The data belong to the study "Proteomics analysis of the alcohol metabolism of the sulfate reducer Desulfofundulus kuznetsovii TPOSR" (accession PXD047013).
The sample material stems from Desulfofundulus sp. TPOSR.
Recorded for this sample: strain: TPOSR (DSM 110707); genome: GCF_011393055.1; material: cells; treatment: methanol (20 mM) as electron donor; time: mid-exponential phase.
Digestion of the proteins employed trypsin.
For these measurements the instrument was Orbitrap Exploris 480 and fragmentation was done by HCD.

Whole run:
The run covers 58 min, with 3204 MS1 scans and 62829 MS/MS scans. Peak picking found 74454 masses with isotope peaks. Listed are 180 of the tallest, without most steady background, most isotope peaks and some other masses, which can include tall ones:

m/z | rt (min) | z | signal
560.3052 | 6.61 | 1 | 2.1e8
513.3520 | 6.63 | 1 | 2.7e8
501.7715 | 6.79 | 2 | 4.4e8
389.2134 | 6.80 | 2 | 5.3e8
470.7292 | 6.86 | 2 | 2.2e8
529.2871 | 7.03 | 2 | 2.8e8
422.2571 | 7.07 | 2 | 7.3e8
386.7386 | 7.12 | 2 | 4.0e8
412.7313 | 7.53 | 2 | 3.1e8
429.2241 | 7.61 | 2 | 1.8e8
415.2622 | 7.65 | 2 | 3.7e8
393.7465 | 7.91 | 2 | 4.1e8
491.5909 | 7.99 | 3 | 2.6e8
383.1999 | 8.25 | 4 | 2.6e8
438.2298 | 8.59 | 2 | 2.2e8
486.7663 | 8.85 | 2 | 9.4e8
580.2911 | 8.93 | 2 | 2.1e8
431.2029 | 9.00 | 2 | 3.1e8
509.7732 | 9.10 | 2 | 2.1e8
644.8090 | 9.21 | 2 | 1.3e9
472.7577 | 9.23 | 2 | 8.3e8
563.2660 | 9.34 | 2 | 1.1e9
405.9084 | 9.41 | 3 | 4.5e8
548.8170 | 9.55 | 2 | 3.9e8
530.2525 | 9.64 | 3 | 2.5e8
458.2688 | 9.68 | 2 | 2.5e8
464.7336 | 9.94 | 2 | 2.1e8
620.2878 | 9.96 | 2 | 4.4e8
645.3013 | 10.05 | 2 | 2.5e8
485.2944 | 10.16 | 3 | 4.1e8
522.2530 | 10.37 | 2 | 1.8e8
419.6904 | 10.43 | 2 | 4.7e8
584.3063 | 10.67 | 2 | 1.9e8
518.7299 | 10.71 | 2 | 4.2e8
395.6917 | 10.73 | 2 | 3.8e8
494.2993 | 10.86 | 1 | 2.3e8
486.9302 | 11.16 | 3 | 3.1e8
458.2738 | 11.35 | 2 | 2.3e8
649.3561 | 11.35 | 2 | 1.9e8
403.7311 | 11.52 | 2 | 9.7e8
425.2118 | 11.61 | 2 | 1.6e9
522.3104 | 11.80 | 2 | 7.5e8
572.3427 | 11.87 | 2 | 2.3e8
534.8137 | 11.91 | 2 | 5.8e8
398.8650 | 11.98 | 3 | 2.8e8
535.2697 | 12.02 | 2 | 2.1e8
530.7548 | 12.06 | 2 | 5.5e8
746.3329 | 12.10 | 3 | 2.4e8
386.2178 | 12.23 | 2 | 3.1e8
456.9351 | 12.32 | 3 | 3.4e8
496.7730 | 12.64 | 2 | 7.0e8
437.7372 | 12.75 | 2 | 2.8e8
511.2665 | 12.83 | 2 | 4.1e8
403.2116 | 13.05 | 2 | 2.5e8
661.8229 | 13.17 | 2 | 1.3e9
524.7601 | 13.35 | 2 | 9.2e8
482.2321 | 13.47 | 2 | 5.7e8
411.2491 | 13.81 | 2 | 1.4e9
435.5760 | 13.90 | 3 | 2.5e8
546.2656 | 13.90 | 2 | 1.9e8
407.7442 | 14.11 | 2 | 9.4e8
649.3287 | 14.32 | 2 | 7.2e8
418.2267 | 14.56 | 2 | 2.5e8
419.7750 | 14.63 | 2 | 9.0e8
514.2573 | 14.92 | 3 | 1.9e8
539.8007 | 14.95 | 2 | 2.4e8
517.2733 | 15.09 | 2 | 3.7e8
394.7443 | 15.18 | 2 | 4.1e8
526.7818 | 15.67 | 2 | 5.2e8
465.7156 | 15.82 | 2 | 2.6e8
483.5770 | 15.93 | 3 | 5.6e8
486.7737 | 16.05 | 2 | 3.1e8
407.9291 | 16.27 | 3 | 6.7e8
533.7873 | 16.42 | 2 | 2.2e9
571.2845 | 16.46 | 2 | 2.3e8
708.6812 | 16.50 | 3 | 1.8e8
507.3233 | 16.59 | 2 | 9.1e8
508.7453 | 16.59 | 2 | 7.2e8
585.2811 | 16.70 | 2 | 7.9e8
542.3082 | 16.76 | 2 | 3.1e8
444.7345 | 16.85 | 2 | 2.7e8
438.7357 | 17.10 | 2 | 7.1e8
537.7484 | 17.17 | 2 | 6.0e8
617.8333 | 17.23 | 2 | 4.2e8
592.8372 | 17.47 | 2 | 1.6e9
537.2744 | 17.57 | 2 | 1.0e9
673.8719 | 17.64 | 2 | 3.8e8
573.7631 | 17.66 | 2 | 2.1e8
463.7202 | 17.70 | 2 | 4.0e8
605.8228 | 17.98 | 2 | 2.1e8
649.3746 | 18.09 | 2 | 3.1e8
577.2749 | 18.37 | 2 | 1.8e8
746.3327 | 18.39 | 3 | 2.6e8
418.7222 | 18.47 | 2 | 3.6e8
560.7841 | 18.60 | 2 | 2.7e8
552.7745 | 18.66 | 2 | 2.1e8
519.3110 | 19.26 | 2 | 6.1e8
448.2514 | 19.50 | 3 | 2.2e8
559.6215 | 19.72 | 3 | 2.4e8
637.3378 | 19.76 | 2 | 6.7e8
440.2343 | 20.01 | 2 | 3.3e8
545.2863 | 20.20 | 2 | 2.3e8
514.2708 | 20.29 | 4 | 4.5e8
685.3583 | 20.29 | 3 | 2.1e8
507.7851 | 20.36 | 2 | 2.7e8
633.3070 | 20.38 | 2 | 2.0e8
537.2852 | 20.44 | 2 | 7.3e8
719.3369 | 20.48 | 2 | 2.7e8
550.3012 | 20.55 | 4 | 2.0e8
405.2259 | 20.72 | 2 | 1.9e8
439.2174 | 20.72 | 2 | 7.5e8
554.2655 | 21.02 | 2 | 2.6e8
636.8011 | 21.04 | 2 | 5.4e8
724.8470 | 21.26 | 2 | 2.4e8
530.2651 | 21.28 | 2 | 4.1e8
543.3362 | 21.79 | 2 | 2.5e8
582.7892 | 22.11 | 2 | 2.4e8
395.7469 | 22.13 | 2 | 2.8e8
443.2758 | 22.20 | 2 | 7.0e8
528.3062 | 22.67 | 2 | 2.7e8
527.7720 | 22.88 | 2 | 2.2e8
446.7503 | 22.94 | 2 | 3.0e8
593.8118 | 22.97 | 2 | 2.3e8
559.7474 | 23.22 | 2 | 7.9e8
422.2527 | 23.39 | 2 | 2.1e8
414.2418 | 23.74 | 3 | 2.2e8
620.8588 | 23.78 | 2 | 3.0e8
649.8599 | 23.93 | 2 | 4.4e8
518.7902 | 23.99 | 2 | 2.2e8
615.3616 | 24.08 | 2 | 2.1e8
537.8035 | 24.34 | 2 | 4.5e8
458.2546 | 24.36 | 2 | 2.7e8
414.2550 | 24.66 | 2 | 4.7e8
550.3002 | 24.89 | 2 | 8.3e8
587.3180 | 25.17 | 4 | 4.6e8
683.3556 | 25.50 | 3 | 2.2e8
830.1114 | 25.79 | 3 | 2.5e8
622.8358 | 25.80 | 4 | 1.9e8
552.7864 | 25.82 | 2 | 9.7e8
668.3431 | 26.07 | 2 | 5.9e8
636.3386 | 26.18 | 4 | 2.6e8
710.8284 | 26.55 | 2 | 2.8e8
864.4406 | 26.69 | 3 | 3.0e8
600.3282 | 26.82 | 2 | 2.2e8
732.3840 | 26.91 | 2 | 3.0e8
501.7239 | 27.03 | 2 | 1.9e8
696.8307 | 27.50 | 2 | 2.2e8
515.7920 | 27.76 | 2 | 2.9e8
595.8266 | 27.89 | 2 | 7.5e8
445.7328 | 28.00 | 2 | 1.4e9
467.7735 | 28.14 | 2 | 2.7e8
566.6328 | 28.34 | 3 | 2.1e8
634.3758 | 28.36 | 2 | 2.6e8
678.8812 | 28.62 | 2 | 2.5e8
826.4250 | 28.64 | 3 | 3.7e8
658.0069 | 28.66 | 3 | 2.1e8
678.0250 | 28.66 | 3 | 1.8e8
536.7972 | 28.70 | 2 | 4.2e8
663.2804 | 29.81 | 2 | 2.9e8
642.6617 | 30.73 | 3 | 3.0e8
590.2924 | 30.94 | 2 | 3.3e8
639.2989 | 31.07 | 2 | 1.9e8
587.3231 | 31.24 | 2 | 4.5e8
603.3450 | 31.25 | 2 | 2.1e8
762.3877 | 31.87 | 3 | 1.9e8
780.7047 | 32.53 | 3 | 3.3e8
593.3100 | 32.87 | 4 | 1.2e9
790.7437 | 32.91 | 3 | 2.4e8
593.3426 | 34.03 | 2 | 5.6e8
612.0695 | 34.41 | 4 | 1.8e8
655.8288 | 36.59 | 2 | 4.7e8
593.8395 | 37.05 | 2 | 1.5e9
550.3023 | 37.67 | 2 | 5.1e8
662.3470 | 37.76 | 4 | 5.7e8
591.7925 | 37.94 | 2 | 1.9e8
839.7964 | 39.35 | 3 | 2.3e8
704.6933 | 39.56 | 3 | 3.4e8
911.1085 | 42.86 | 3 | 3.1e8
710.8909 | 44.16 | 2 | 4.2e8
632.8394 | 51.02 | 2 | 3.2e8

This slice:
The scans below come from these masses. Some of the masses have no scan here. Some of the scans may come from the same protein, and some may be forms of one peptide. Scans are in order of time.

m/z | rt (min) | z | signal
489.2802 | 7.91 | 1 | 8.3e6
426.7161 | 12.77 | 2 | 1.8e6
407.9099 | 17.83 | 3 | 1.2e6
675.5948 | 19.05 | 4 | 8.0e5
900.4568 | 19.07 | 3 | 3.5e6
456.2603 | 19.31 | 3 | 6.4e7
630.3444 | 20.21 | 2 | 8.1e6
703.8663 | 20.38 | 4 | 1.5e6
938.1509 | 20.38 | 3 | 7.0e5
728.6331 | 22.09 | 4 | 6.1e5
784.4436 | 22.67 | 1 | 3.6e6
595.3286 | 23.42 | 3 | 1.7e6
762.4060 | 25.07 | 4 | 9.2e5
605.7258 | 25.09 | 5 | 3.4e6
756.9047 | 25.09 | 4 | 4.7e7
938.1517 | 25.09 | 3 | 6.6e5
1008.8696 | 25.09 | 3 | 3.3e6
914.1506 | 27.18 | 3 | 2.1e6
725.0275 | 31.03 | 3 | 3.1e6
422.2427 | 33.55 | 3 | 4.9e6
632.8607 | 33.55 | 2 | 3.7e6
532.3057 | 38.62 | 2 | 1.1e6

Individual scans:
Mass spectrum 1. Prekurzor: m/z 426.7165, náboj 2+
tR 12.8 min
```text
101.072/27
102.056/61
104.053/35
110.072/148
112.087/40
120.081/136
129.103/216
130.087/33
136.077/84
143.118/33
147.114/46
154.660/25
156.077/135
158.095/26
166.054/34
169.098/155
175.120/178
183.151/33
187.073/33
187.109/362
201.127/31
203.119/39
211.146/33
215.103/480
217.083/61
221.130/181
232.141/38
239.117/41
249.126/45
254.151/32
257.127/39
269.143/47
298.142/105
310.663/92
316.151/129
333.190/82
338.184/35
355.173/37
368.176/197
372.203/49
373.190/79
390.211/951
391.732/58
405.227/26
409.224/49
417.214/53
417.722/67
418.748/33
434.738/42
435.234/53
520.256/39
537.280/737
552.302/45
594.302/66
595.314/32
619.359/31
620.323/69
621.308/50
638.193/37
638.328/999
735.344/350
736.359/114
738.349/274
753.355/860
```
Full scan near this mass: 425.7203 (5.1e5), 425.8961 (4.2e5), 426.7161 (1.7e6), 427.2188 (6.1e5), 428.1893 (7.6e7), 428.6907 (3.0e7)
Candidate peptides:
#1 VDTFGTGR [0.99]
Source protein: S-adenosylmethionine synthase (metK, A0A1M6I210, Desulfofundulus thermosubterraneus)
Marked peaks: 638.328 (y6+) | 390.211 (y4+) | 753.355 (y7+) | 537.280 (y5+) | 215.103 (b2+) | 187.109 (a2+) | 735.344 (y7-H2O+) | 368.176 (y7-H2O++) | 221.130 (internal-TF-CO) | 175.120 (y1+) | 120.081 (F immonium) | 316.151 (b3+) | 298.142 (b3-H2O+) | 310.663 (y6-H2O++) | 333.190 (y3+) | 620.323 (y6-H2O+) | 217.083 (internal-DT) | 621.308 (y6-NH3+) | 372.203 (y4-H2O+) | 269.143 (y5++) | 249.126 (internal-TF) | 112.087 (R-NH3 immonium) | 520.256 (y5-NH3+) | 232.141 (y2+) | 158.095 (y1-NH3+)

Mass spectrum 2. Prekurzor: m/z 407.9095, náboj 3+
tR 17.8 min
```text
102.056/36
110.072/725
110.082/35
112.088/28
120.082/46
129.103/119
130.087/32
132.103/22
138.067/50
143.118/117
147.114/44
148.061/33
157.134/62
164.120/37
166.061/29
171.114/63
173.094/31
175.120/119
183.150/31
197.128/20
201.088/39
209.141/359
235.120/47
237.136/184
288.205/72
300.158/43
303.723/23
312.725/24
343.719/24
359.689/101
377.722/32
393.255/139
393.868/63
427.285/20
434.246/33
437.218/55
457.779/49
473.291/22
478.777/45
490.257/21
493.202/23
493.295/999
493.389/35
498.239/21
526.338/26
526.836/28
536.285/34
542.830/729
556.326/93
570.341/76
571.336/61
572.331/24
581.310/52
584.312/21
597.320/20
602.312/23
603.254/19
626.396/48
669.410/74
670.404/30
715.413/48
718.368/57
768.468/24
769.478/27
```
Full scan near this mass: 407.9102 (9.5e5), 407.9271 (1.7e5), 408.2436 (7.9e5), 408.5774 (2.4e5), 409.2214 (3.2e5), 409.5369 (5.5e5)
Candidate peptides:
#1 HVAEVLERLR [0.99]
Source protein: Pilus assembly protein CpaE (SAMN02745219_02300, A0A1M6IE79, Desulfofundulus thermosubterraneus)
Marked peaks: 493.295 (y8++) | 542.830 (y9++) | 110.072 (H immonium) | 209.141 (a2+) | 237.136 (b2+) | 393.255 (y6++) | 175.120 (y1+) | 143.118 (internal-VA-CO) | 556.326 (y4-NH3+) | 669.410 (y5-NH3+) | 288.205 (y2+) | 171.114 (internal-VA) | 437.218 (b4+) | 457.779 (y7++) | 300.158 (internal-VAE) | 201.088 (internal-AE) | 102.056 (E immonium) | 536.285 (b5+) | 173.094 (internal-AE-CO) | 112.088 (R-NH3 immonium) | 343.719 (y5++)

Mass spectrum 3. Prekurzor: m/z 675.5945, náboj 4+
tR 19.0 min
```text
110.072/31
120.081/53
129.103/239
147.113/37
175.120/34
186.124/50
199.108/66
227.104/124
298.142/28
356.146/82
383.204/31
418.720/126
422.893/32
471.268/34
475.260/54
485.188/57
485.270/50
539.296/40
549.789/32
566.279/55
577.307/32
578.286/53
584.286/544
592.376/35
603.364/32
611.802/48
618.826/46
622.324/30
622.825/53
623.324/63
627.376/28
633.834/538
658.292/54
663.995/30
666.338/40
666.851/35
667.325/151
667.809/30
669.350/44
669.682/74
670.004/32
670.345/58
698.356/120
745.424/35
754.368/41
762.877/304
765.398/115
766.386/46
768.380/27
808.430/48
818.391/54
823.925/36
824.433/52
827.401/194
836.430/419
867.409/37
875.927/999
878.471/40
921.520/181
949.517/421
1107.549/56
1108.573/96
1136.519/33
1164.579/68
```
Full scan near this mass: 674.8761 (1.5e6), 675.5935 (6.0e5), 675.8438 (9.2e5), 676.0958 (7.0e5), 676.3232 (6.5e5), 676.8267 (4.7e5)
Candidate peptides:
#1 VDRPAPEALPEEEPAEAAAERPAGAR [0.99]
Source protein: NADH-quinone oxidoreductase subunit I (SAMN02745219_02984, A0A1M6KW33, Desulfofundulus thermosubterraneus)
Marked peaks: 875.927 (y17++) | 584.286 (y17+++) | 633.834 (y13++) | 949.517 (b9+) | 836.430 (b8+) | 762.877 (y15++) | 827.401 (y16++) | 921.520 (a9+) | 418.720 (b8++) | 227.104 (internal-PE) | 698.356 (y14++) | 765.398 (b7+) | 356.146 (internal-PEE) | 199.108 (internal-PE-CO) | 485.188 (internal-PEEE) | 1107.549 (y22-H2O++) | 475.260 (b9++) | 818.391 (y16-H2O++) | 485.270 (y10++) | 754.368 (y15-NH3++) | 539.296 (b5+) | 867.409 (y17-NH3++) | 471.268 (y5+) | 175.120 (y1+) | 422.893 (y13+++) | 549.789 (y11++) | 383.204 (b7++) | 298.142 (internal-APE) | 627.376 (y6+)

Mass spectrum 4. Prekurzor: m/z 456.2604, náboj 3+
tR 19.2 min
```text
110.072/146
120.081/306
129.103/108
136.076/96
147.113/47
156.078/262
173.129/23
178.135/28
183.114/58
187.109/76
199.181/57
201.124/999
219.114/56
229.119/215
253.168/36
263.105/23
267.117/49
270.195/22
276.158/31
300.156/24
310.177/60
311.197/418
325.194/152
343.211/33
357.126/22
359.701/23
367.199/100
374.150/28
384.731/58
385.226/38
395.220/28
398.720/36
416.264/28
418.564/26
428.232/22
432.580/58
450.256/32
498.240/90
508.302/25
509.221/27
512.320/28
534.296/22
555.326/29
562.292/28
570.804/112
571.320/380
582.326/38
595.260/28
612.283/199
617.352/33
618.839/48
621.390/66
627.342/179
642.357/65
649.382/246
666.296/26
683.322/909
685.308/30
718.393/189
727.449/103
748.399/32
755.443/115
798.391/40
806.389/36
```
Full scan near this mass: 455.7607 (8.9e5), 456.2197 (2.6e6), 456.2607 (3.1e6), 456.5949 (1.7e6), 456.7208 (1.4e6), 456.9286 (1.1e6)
Candidate peptides:
#1 LIREHFDLRPA [0.99]
Source protein: S-adenosylmethionine synthase (metK, A0A1M6I210, Desulfofundulus thermosubterraneus)
Marked peaks: 571.320 (y5+) | 120.081 (F immonium) | 649.382 (b5+) | 718.393 (y6+) | 627.342 (y10++) | 325.194 (b5++) | 110.072 (H immonium) | 570.804 (y9++) | 187.109 (y2+) | 621.390 (a5+) | 199.181 (a2+) | 618.839 (y10-NH3++) | 582.326 (b9-NH3++) | 343.211 (y3+) | 450.256 (p-H2O+++) | 562.292 (y9-NH3++) | 512.320 (b4+) | 418.564 (y10+++) | 359.701 (y6++) | 428.232 (y7++)

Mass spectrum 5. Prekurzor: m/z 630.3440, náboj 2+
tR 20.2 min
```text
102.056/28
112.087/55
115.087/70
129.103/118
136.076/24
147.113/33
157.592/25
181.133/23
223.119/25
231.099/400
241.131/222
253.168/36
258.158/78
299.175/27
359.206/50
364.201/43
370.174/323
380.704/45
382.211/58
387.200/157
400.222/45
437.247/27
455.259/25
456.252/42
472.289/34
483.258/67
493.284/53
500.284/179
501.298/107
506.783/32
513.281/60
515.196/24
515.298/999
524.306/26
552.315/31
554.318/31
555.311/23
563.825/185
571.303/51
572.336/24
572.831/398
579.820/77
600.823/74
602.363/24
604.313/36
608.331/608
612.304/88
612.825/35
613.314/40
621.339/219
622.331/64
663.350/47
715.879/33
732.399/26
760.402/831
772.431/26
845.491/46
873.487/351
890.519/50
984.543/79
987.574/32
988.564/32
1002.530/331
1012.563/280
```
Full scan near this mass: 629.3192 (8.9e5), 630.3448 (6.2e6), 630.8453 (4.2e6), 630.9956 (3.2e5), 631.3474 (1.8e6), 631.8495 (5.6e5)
Candidate peptides:
#1 TRELPYLRPD [0.75]
#2 TREIPYLRPD [0.20]
These differ only by I and L, which have the same mass.
Source protein: S-adenosylmethionine synthase (metK, A0A1M6I210, Desulfofundulus thermosubterraneus)
Marked peaks (first sequence): 515.298 (b8++) | 760.402 (b6+) | 231.099 (y2+) | 873.487 (b7+) | 1002.530 (y8+) | 370.174 (b3-NH3+) | 1012.563 (b8-NH3+) | 241.131 (b2-NH3+) | 621.339 (p-H2O++) | 563.825 (b9++) | 500.284 (b4+) | 387.200 (b3+) | 258.158 (b2+) | 579.820 (y9++) | 483.258 (b4-NH3+) | 112.087 (R-NH3 immonium) | 571.303 (y9-NH3++) | 359.206 (a3+) | 663.350 (y5+) | 845.491 (a7+) | 380.704 (b6++) | 472.289 (a4+) | 506.783 (b8-NH3++) | 102.056 (E immonium) | 299.175 (b5++) | 437.247 (b7++) | 136.076 (Y immonium) | 555.311 (b9-NH3++)

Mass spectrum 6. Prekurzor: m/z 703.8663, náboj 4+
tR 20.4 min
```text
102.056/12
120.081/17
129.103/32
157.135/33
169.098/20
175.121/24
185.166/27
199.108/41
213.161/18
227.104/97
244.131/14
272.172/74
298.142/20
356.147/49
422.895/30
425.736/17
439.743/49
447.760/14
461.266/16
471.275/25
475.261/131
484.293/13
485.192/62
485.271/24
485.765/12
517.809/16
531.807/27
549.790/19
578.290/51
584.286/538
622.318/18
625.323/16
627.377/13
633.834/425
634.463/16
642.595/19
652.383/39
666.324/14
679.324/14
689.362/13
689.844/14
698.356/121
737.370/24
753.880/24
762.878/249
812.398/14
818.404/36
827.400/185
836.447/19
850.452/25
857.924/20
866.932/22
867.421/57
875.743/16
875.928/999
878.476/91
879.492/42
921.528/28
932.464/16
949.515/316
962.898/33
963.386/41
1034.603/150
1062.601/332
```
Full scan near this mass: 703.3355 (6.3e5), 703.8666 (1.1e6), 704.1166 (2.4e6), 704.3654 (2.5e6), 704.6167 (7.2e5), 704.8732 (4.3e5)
Compared with scan 3, the neutral mass is about 113.09 Da heavier. Recurring here: scan 3's y11++, y13++, y13+++, y14++, y15++, y16++, y17++ and y17+++. Moved by the same mass, divided by the ion's charge: that scan's b5+ to 652.383 (b6+ here), b7+ to 878.476 (b8+ here), b7++ to 439.743 (b8++ here), b8+ to 949.515 (b9+ here), b8++ to 475.261 (b9++ here).
Candidate peptides:
#1 LVDRPAPEALPEEEPAEAAAERPAGAR [0.99]
Source protein: NADH-quinone oxidoreductase subunit I (SAMN02745219_02984, A0A1M6KW33, Desulfofundulus thermosubterraneus)
Marked peaks: 875.928 (y17++) | 584.286 (y17+++) | 633.834 (y13++) | 1062.601 (b10+) | 949.515 (b9+) | 762.878 (y15++) | 827.400 (y16++) | 1034.603 (a10+) | 475.261 (b9++) | 698.356 (y14++) | 227.104 (internal-PE) | 878.476 (b8+) | 485.192 (internal-PEEE) | 867.421 (y25+++) | 356.147 (internal-PEE) | 439.743 (b8++) | 199.108 (internal-PE-CO) | 652.383 (b6+) | 818.404 (y16-H2O++) | 422.895 (y13+++) | 921.528 (a9+) | 185.166 (a2+) | 531.807 (b10++) | 471.275 (y5+) | 485.271 (y10++) | 175.121 (y1+) | 753.880 (y15-H2O++) | 866.932 (y17-H2O++) | 169.098 (internal-PA) | 298.142 (internal-APE) | 549.790 (y11++) | 213.161 (b2+) | 625.323 (y13-NH3++) | 932.464 (y18++) | 689.844 (y14-NH3++) | 689.362 (y14-H2O++) | 627.377 (y6+) | 484.293 (b4+) | 102.056 (E immonium)

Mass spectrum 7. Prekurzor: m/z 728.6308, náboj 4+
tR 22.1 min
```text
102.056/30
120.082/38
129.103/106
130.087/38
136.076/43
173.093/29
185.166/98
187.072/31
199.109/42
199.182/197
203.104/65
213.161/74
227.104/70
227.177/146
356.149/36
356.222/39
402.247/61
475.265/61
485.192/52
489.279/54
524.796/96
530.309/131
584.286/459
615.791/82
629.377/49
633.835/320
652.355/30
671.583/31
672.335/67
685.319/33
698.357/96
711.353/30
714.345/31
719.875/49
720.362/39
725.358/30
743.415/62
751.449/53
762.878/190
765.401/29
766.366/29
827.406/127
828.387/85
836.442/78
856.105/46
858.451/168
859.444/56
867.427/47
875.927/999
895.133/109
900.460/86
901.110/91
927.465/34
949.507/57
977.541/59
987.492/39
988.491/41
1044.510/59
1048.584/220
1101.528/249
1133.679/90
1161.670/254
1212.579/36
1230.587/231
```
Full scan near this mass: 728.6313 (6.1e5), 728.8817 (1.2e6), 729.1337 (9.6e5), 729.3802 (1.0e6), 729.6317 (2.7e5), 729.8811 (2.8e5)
Against scan 6, this peptide measures about 99.06 Da heavier. Recurring here: that scan's y13++, y14++, y15++, y16++, y17++, y17+++ and y25+++. Shifted by that mass, divided by the ion's charge: that scan's b6+ to 751.449 (b7+ here), b8+ to 977.541 (b9+ here), b8++ to 489.279 (b9++ here), b9+ to 1048.584 (b10+ here), b9++ to 524.796 (b10++ here).
Candidate peptides:
#1 VLVDRPAPEALPEEEPAEAAAERPAGAR [0.90]
Source protein: NADH-quinone oxidoreductase subunit I (SAMN02745219_02984, A0A1M6KW33, Desulfofundulus thermosubterraneus)
Marked peaks: 875.927 (y17++) | 584.286 (y17+++) | 633.835 (y13++) | 1161.670 (b11+) | 1048.584 (b10+) | 762.878 (y15++) | 827.406 (y16++) | 185.166 (a2+) | 698.357 (y14++) | 524.796 (b10++) | 1133.679 (a11+) | 900.460 (y26+++) | 213.161 (b2+) | 227.104 (internal-PE) | 977.541 (b9+) | 489.279 (b9++) | 751.449 (b7+) | 485.192 (internal-PEEE) | 867.427 (y25+++) | 199.109 (internal-PE-CO) | 356.149 (internal-PEE) | 102.056 (E immonium)

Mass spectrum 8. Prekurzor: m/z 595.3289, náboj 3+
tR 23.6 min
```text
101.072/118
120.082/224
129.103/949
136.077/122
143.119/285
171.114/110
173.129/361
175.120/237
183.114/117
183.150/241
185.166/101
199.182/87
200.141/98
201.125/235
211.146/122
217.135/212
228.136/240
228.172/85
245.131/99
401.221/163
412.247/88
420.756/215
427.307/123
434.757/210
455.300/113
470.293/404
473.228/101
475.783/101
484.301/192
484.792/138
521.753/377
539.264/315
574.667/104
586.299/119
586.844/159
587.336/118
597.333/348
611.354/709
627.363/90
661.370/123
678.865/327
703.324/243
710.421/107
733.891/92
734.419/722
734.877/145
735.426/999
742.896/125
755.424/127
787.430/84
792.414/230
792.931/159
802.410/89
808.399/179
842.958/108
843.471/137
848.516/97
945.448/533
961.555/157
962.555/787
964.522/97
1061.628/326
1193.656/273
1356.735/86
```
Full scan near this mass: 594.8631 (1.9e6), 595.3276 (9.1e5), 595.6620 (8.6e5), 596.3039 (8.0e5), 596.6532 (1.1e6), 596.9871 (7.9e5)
Candidate peptides:
#1 VTVQYPEEKVPLPER [0.99]
Source protein: NADH-quinone oxidoreductase subunit I (SAMN02745219_02984, A0A1M6KW33, Desulfofundulus thermosubterraneus)
Marked peaks: 611.354 (y5+) | 173.129 (a2+) | 597.333 (y10++) | 678.865 (y11++) | 1193.656 (y10+) | 175.120 (y1+) | 201.125 (b2+) | 401.221 (y3+) | 742.896 (y12++) | 136.077 (Y immonium) | 101.072 (Q immonium) | 183.114 (b2-H2O+) | 842.958 (y14++) | 710.421 (y6+) | 733.891 (y12-H2O++) | 1356.735 (y11+)

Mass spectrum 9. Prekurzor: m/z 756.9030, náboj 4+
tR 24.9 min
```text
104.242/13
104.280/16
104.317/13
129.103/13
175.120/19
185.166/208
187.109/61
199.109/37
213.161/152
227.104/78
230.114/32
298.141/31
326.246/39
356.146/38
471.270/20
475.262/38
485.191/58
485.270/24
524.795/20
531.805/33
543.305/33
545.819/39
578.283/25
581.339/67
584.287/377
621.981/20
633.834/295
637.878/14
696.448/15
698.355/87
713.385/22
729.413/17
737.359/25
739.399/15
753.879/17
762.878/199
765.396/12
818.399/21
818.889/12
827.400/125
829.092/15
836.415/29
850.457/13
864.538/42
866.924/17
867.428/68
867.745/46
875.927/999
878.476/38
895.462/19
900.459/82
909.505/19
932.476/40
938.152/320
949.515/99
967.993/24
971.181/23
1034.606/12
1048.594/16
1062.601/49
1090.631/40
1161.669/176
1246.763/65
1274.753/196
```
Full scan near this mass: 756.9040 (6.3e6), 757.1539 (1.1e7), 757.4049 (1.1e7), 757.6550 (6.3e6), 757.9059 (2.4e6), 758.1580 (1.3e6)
Against scan 7, the neutral mass is about 113.09 Da heavier. Shared peaks include that scan's y13++, y14++, y15++, y16++, y17++, y17+++, y25+++ and y26+++. Moved by the same mass, divided by the ion's charge: that scan's b2+ to 326.246 (b3+ here), b7+ to 864.538 (b8+ here), b9+ to 1090.631 (b10+ here), b9++ to 545.819 (b10++ here), b10+ to 1161.669 (b11+ here).
Candidate peptides:
#1 LVLVDRPAPEALPEEEPAEAAAERPAGAR [0.99]
Source protein: NADH-quinone oxidoreductase subunit I (SAMN02745219_02984, A0A1M6KW33, Desulfofundulus thermosubterraneus)
Marked peaks: 875.927 (y17++) | 584.287 (y17+++) | 938.152 (y27+++) | 633.834 (y13++) | 185.166 (a2+) | 762.878 (y15++) | 1274.753 (b12+) | 1161.669 (b11+) | 213.161 (b2+) | 827.400 (y16++) | 698.355 (y14++) | 900.459 (y26+++) | 227.104 (internal-PE) | 867.428 (y25+++) | 581.339 (b11++) | 1246.763 (a12+) | 485.191 (internal-PEEE) | 864.538 (b8+) | 932.476 (y18++) | 1090.631 (b10+) | 545.819 (b10++) | 326.246 (b3+) | 356.146 (internal-PEE) | 199.109 (internal-PE-CO) | 298.141 (internal-APE) | 485.270 (y10++) | 967.993 (y19++) | 971.181 (y28+++) | 818.399 (y16-H2O++) | 471.270 (y5+) | 621.981 (y18+++) | 175.120 (y1+) | 753.879 (y15-H2O++) | 866.924 (y17-H2O++) | 829.092 (y24+++) | 696.448 (b6+) | 637.878 (b12++) | 818.889 (y16-NH3++)

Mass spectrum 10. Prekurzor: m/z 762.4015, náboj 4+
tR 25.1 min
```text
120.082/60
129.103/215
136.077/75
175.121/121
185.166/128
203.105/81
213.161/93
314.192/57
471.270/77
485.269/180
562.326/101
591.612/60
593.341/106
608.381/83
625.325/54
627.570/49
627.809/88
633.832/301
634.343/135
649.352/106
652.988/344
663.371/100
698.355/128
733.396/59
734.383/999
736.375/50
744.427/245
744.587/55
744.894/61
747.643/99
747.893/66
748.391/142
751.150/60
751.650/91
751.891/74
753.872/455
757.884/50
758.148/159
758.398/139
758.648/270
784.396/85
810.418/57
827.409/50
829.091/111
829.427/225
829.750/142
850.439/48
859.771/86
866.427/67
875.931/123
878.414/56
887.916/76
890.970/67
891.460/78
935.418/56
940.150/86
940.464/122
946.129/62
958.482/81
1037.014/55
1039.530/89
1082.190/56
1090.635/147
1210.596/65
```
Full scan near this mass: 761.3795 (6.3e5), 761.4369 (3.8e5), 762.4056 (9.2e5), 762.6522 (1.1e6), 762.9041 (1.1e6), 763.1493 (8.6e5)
Candidate peptides:
#1 LVLVDRPAPEALPEEEPAEAAAERPAGAR, carrying a sodium ion in place of a proton (+21.982 Da) at an undetermined site [0.40]
Source protein: NADH-quinone oxidoreductase subunit I (SAMN02745219_02984, A0A1M6KW33, Desulfofundulus thermosubterraneus), if the peptide is right
Marked peaks: 753.872 (y15-H2O++) | 633.832 (y13++) | 758.648 (p-NH3++++ iso2) | 829.427 (y24+++ iso1) | 485.269 (y10++) | 758.148 (p-NH3++++) | 758.398 (p-NH3++++ iso1) | 185.166 (a2+) | 698.355 (y14++) | 875.931 (y17++) | 175.121 (y1+) | 829.091 (y24+++) | 562.326 (b5+) | 213.161 (b2+) | 1039.530 (b19++) | 471.270 (y5+) | 890.970 (b16++) | 1210.596 (b23++) | 810.418 (y8-NH3+) | 314.192 (y6++) | 625.325 (y13-NH3++) | 757.884 (p-H2O++++) | 827.409 (y16++)

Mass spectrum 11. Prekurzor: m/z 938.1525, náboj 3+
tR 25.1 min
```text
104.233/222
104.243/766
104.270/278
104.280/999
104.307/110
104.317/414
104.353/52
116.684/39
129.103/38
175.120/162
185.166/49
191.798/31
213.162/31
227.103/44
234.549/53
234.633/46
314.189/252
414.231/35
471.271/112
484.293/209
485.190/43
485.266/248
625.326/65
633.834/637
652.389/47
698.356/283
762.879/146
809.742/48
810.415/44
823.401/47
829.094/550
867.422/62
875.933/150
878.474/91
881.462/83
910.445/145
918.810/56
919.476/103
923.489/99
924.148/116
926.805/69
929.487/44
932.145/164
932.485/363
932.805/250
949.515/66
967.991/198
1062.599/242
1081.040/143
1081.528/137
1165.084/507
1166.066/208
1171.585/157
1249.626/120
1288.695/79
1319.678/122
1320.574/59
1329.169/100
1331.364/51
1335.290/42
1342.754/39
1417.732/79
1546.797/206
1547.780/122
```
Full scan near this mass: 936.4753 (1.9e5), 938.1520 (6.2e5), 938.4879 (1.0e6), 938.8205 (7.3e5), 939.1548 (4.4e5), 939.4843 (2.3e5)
Same neutral mass as scan 6, at another charge, but 5 min later. The peaks in common include that scan's b10+, y1+, y5+, y10++, y13++, y14++, y15++ and y17++.
Candidate peptides:
#1 LVDRPAPEALPEEEPAEAAAERPAGAR [0.99]
Source protein: NADH-quinone oxidoreductase subunit I (SAMN02745219_02984, A0A1M6KW33, Desulfofundulus thermosubterraneus)
Marked peaks: 633.834 (y13++) | 829.094 (y24+++) | 1165.084 (y23++) | 932.485 (p-NH3+++) | 698.356 (y14++) | 314.189 (y6++) | 485.266 (y10++) | 1062.599 (b10+) | 484.293 (b4+) | 1546.797 (b14+) | 967.991 (y19++) | 932.145 (p-H2O+++) | 175.120 (y1+) | 1171.585 (b22++) | 875.933 (y17++) | 762.879 (y15++) | 1081.040 (y21++) | 1081.528 (y11-NH3+) | 1319.678 (b26++) | 1249.626 (y13-NH3+) | 471.271 (y5+) | 878.474 (b8+) | 881.462 (y9-NH3+) | 1417.732 (b13+) | 1288.695 (b12+) | 949.515 (b9+) | 625.326 (y13-NH3++) | 867.422 (y17-NH3++) | 185.166 (a2+) | 652.389 (b6+) | 810.415 (y8-NH3+) | 227.103 (internal-PE) | 485.190 (internal-PEEE) | 414.231 (y8++) | 213.162 (b2+)

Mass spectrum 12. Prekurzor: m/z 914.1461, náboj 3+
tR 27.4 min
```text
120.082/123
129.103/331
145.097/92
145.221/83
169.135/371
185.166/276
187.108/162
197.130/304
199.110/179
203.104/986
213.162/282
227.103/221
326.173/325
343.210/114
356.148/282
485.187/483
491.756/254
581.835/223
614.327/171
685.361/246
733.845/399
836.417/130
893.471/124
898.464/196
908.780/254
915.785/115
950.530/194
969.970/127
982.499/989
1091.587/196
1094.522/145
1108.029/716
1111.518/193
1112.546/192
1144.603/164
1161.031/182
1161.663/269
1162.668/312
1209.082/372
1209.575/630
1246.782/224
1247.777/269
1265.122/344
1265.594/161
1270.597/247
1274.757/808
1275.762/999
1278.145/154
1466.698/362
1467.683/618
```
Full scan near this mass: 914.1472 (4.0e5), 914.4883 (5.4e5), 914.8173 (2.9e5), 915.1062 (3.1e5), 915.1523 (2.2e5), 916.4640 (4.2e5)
Compared with scan 9, this peptide measures about 284.17 Da lighter. Shared peaks include scan 9's b2+, b11+ and b12+. Moved by the same mass, divided by the ion's charge: scan 9's y5+ to 187.108 (y2+ here), y13++ to 491.756 (y10++ here), y17++ to 733.845 (y14++ here).
Candidate peptides:
#1 LVLVDRPAPEALPEEEPAEAAAERPA [0.90]
Source protein: NADH-quinone oxidoreductase subunit I (SAMN02745219_02984, A0A1M6KW33, Desulfofundulus thermosubterraneus)
Marked peaks: 1275.762 (b12+ iso1) | 982.499 (y10+) | 1274.757 (b12+) | 485.187 (internal-PEEE) | 733.845 (y14++) | 1466.698 (y14+) | 1162.668 (b11+ iso1) | 213.162 (b2+) | 356.148 (internal-PEE) | 185.166 (a2+) | 1161.663 (b11+) | 491.756 (y10++) | 685.361 (y7+) | 1111.518 (y11+) | 614.327 (y6+) | 187.108 (y2+) | 1094.522 (y11-NH3+) | 343.210 (y3+)

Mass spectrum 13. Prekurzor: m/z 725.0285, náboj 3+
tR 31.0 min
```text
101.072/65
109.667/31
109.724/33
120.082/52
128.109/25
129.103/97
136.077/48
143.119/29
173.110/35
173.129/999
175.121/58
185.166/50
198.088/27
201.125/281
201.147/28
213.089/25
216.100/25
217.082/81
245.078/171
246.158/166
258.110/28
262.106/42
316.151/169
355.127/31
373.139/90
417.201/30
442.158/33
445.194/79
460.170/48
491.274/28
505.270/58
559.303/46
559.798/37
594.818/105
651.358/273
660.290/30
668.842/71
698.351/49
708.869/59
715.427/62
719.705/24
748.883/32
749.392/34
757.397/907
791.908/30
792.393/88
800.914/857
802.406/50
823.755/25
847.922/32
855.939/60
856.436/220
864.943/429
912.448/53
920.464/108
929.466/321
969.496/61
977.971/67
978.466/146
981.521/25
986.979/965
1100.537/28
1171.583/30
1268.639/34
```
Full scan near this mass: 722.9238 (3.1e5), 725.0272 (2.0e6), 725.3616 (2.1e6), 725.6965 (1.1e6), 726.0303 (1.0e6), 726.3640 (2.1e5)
Candidate peptides:
#1 SIDEQSPDIAMGVDRALEAR [0.99]
Source protein: a variant or close relative of S-adenosylmethionine synthase (metK, A0A1M6I210, Desulfofundulus thermosubterraneus)
Marked peaks: 173.129 (a2+) | 986.979 (y18++) | 757.397 (y14++) | 800.914 (y15++) | 864.943 (y16++) | 929.466 (y17++) | 201.125 (b2+) | 651.358 (y12++) | 856.436 (y16-NH3++) | 245.078 (internal-DE) | 316.151 (b3+) | 246.158 (y2+) | 978.466 (y18-NH3++) | 920.464 (y17-H2O++) | 594.818 (y11++) | 373.139 (internal-DEQ) | 792.393 (y15-NH3++) | 217.082 (internal-DE-CO) | 445.194 (b4+) | 977.971 (y18-H2O++) | 101.072 (Q immonium) | 715.427 (y6+) | 855.939 (y16-H2O++) | 708.869 (y13++) | 175.121 (y1+) | 460.170 (internal-DEQS) | 559.303 (y10++) | 749.392 (y14-NH3++ iso1) | 748.883 (y14-NH3++) | 355.127 (internal-DEQ-H2O) | 791.908 (y15-H2O++) | 660.290 (b6+) | 417.201 (a4+) | 258.110 (internal-EQ) | 198.088 (internal-QS-H2O) | 216.100 (internal-QS) | 213.089 (internal-PD)

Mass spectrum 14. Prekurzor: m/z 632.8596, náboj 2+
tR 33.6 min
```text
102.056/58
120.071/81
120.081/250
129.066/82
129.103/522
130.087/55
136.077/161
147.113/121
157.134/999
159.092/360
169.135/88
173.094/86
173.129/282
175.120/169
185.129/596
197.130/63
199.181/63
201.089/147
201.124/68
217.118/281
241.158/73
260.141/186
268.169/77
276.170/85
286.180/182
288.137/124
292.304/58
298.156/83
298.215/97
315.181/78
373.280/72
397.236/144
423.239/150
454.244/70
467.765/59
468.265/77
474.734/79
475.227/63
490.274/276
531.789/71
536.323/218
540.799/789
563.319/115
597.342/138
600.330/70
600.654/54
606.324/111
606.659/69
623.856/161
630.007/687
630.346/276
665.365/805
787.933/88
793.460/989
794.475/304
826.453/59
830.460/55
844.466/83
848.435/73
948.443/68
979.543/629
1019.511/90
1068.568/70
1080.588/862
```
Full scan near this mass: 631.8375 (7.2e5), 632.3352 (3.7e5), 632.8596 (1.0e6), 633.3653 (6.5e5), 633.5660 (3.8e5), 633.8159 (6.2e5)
Candidate peptides:
#1 AITWKELFTR [0.99]
Source protein: NADH-quinone oxidoreductase subunit I (SAMN02745219_02984, A0A1M6KW33, Desulfofundulus thermosubterraneus)
Marked peaks: 157.134 (a2+) | 793.460 (y6+) | 1080.588 (y8+) | 665.365 (y5+) | 540.799 (y8++) | 979.543 (y7+) | 185.129 (b2+) | 159.092 (W immonium) | 490.274 (y7++) | 120.081 (F immonium) | 536.323 (y4+) | 260.141 (internal-TW-CO) | 286.180 (b3+) | 175.120 (y1+) | 623.856 (p-H2O++) | 423.239 (y3+) | 397.236 (y6++) | 597.342 (y9++) | 288.137 (internal-TW) | 276.170 (y2+) | 315.181 (internal-WK) | 268.169 (b3-H2O+) | 531.789 (y8-H2O++) | 454.244 (b4-H2O+) | 102.056 (E immonium)

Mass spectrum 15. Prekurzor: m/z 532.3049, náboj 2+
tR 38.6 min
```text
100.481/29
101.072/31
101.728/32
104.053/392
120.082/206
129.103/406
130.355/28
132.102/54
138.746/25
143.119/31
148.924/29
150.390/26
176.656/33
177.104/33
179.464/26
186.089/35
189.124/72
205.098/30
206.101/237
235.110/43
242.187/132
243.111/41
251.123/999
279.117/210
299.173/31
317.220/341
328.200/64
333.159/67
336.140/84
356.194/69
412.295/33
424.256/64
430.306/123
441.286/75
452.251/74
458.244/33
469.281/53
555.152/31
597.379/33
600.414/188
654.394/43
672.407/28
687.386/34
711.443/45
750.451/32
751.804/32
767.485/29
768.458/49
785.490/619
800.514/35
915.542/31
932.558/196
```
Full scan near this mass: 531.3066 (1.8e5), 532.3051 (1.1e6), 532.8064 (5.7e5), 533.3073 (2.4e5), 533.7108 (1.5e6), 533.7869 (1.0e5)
Candidate peptides:
#1 MFGQGLLKGL [0.99]
Source protein: NADH-quinone oxidoreductase subunit I (SAMN02745219_02984, A0A1M6KW33, Desulfofundulus thermosubterraneus)
Marked peaks: 251.123 (a2+) | 785.490 (y8+) | 104.053 (M immonium) | 317.220 (y3+) | 279.117 (b2+) | 120.082 (F immonium) | 932.558 (y9+) | 600.414 (y6+) | 242.187 (internal-LK) | 430.306 (y4+) | 336.140 (b3+) | 189.124 (y2+) | 356.194 (internal-GQGL) | 333.159 (internal-FGQ) | 132.102 (y1+) | 768.458 (y8-NH3+) | 711.443 (y7-NH3+) | 243.111 (internal-GQG) | 186.089 (internal-GQ) | 458.244 (b9-NH3++) | 177.104 (internal-FG-CO) | 412.295 (y4-H2O+) | 101.072 (Q immonium) | 915.542 (y9-NH3+) | 299.173 (internal-QGL) | 205.098 (internal-FG)

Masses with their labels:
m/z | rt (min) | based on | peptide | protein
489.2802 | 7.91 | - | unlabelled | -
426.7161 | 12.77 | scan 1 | VDTFGTGR | metK
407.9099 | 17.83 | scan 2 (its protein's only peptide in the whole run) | HVAEVLERLR | Pilus assembly protein CpaE (A0A1M6IE79) (rests on one peptide)
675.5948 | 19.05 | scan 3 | VDRPAPEALPEEEPAEAAAERPAGAR | NADH-quinone oxidoreductase subunit I (A0A1M6KW33)
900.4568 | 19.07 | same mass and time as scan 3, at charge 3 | VDRPAPEALPEEEPAEAAAERPAGAR | NADH-quinone oxidoreductase subunit I (A0A1M6KW33)
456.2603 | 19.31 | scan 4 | LIREHFDLRPA | metK
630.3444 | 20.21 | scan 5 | TRELPYLRPD (I or L uncertain) | metK
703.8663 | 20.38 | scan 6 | LVDRPAPEALPEEEPAEAAAERPAGAR | NADH-quinone oxidoreductase subunit I (A0A1M6KW33)
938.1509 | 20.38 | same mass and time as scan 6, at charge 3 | LVDRPAPEALPEEEPAEAAAERPAGAR | NADH-quinone oxidoreductase subunit I (A0A1M6KW33)
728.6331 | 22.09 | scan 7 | VLVDRPAPEALPEEEPAEAAAERPAGAR | NADH-quinone oxidoreductase subunit I (A0A1M6KW33)
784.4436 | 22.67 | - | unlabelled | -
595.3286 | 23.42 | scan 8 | VTVQYPEEKVPLPER | NADH-quinone oxidoreductase subunit I (A0A1M6KW33)
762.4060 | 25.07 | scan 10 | LVLVDRPAPEALPEEEPAEAAAERPAGAR with a sodium ion in place of a proton (+21.982 Da); the site is not settled (only a guess) | NADH-quinone oxidoreductase subunit I (A0A1M6KW33), if the peptide is right
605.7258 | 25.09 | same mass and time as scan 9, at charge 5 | LVLVDRPAPEALPEEEPAEAAAERPAGAR | NADH-quinone oxidoreductase subunit I (A0A1M6KW33)
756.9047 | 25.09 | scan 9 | LVLVDRPAPEALPEEEPAEAAAERPAGAR | NADH-quinone oxidoreductase subunit I (A0A1M6KW33)
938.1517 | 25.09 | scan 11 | LVDRPAPEALPEEEPAEAAAERPAGAR | NADH-quinone oxidoreductase subunit I (A0A1M6KW33)
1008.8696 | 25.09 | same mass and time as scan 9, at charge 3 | LVLVDRPAPEALPEEEPAEAAAERPAGAR | NADH-quinone oxidoreductase subunit I (A0A1M6KW33)
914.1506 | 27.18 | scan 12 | LVLVDRPAPEALPEEEPAEAAAERPA | NADH-quinone oxidoreductase subunit I (A0A1M6KW33)
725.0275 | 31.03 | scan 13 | SIDEQSPDIAMGVDRALEAR | a variant or close relative of metK
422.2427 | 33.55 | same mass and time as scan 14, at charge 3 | AITWKELFTR | NADH-quinone oxidoreductase subunit I (A0A1M6KW33)
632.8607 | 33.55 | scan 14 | AITWKELFTR | NADH-quinone oxidoreductase subunit I (A0A1M6KW33)
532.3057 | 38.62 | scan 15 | MFGQGLLKGL | NADH-quinone oxidoreductase subunit I (A0A1M6KW33)

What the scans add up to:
- Scans 1, 4, 5 and 13: 4 peptides of S-adenosylmethionine synthase (metK, A0A1M6I210, Desulfofundulus thermosubterraneus) or of its close relatives.
- Scans 3, 6, 7, 8, 9, 11, 12, 14 and 15: 8 peptides of NADH-quinone oxidoreductase subunit I (SAMN02745219_02984, A0A1M6KW33, Desulfofundulus thermosubterraneus). These scans cover residues 1-20, 22-36 and 119-147 of its 165 residues. Scan 10 may belong here too.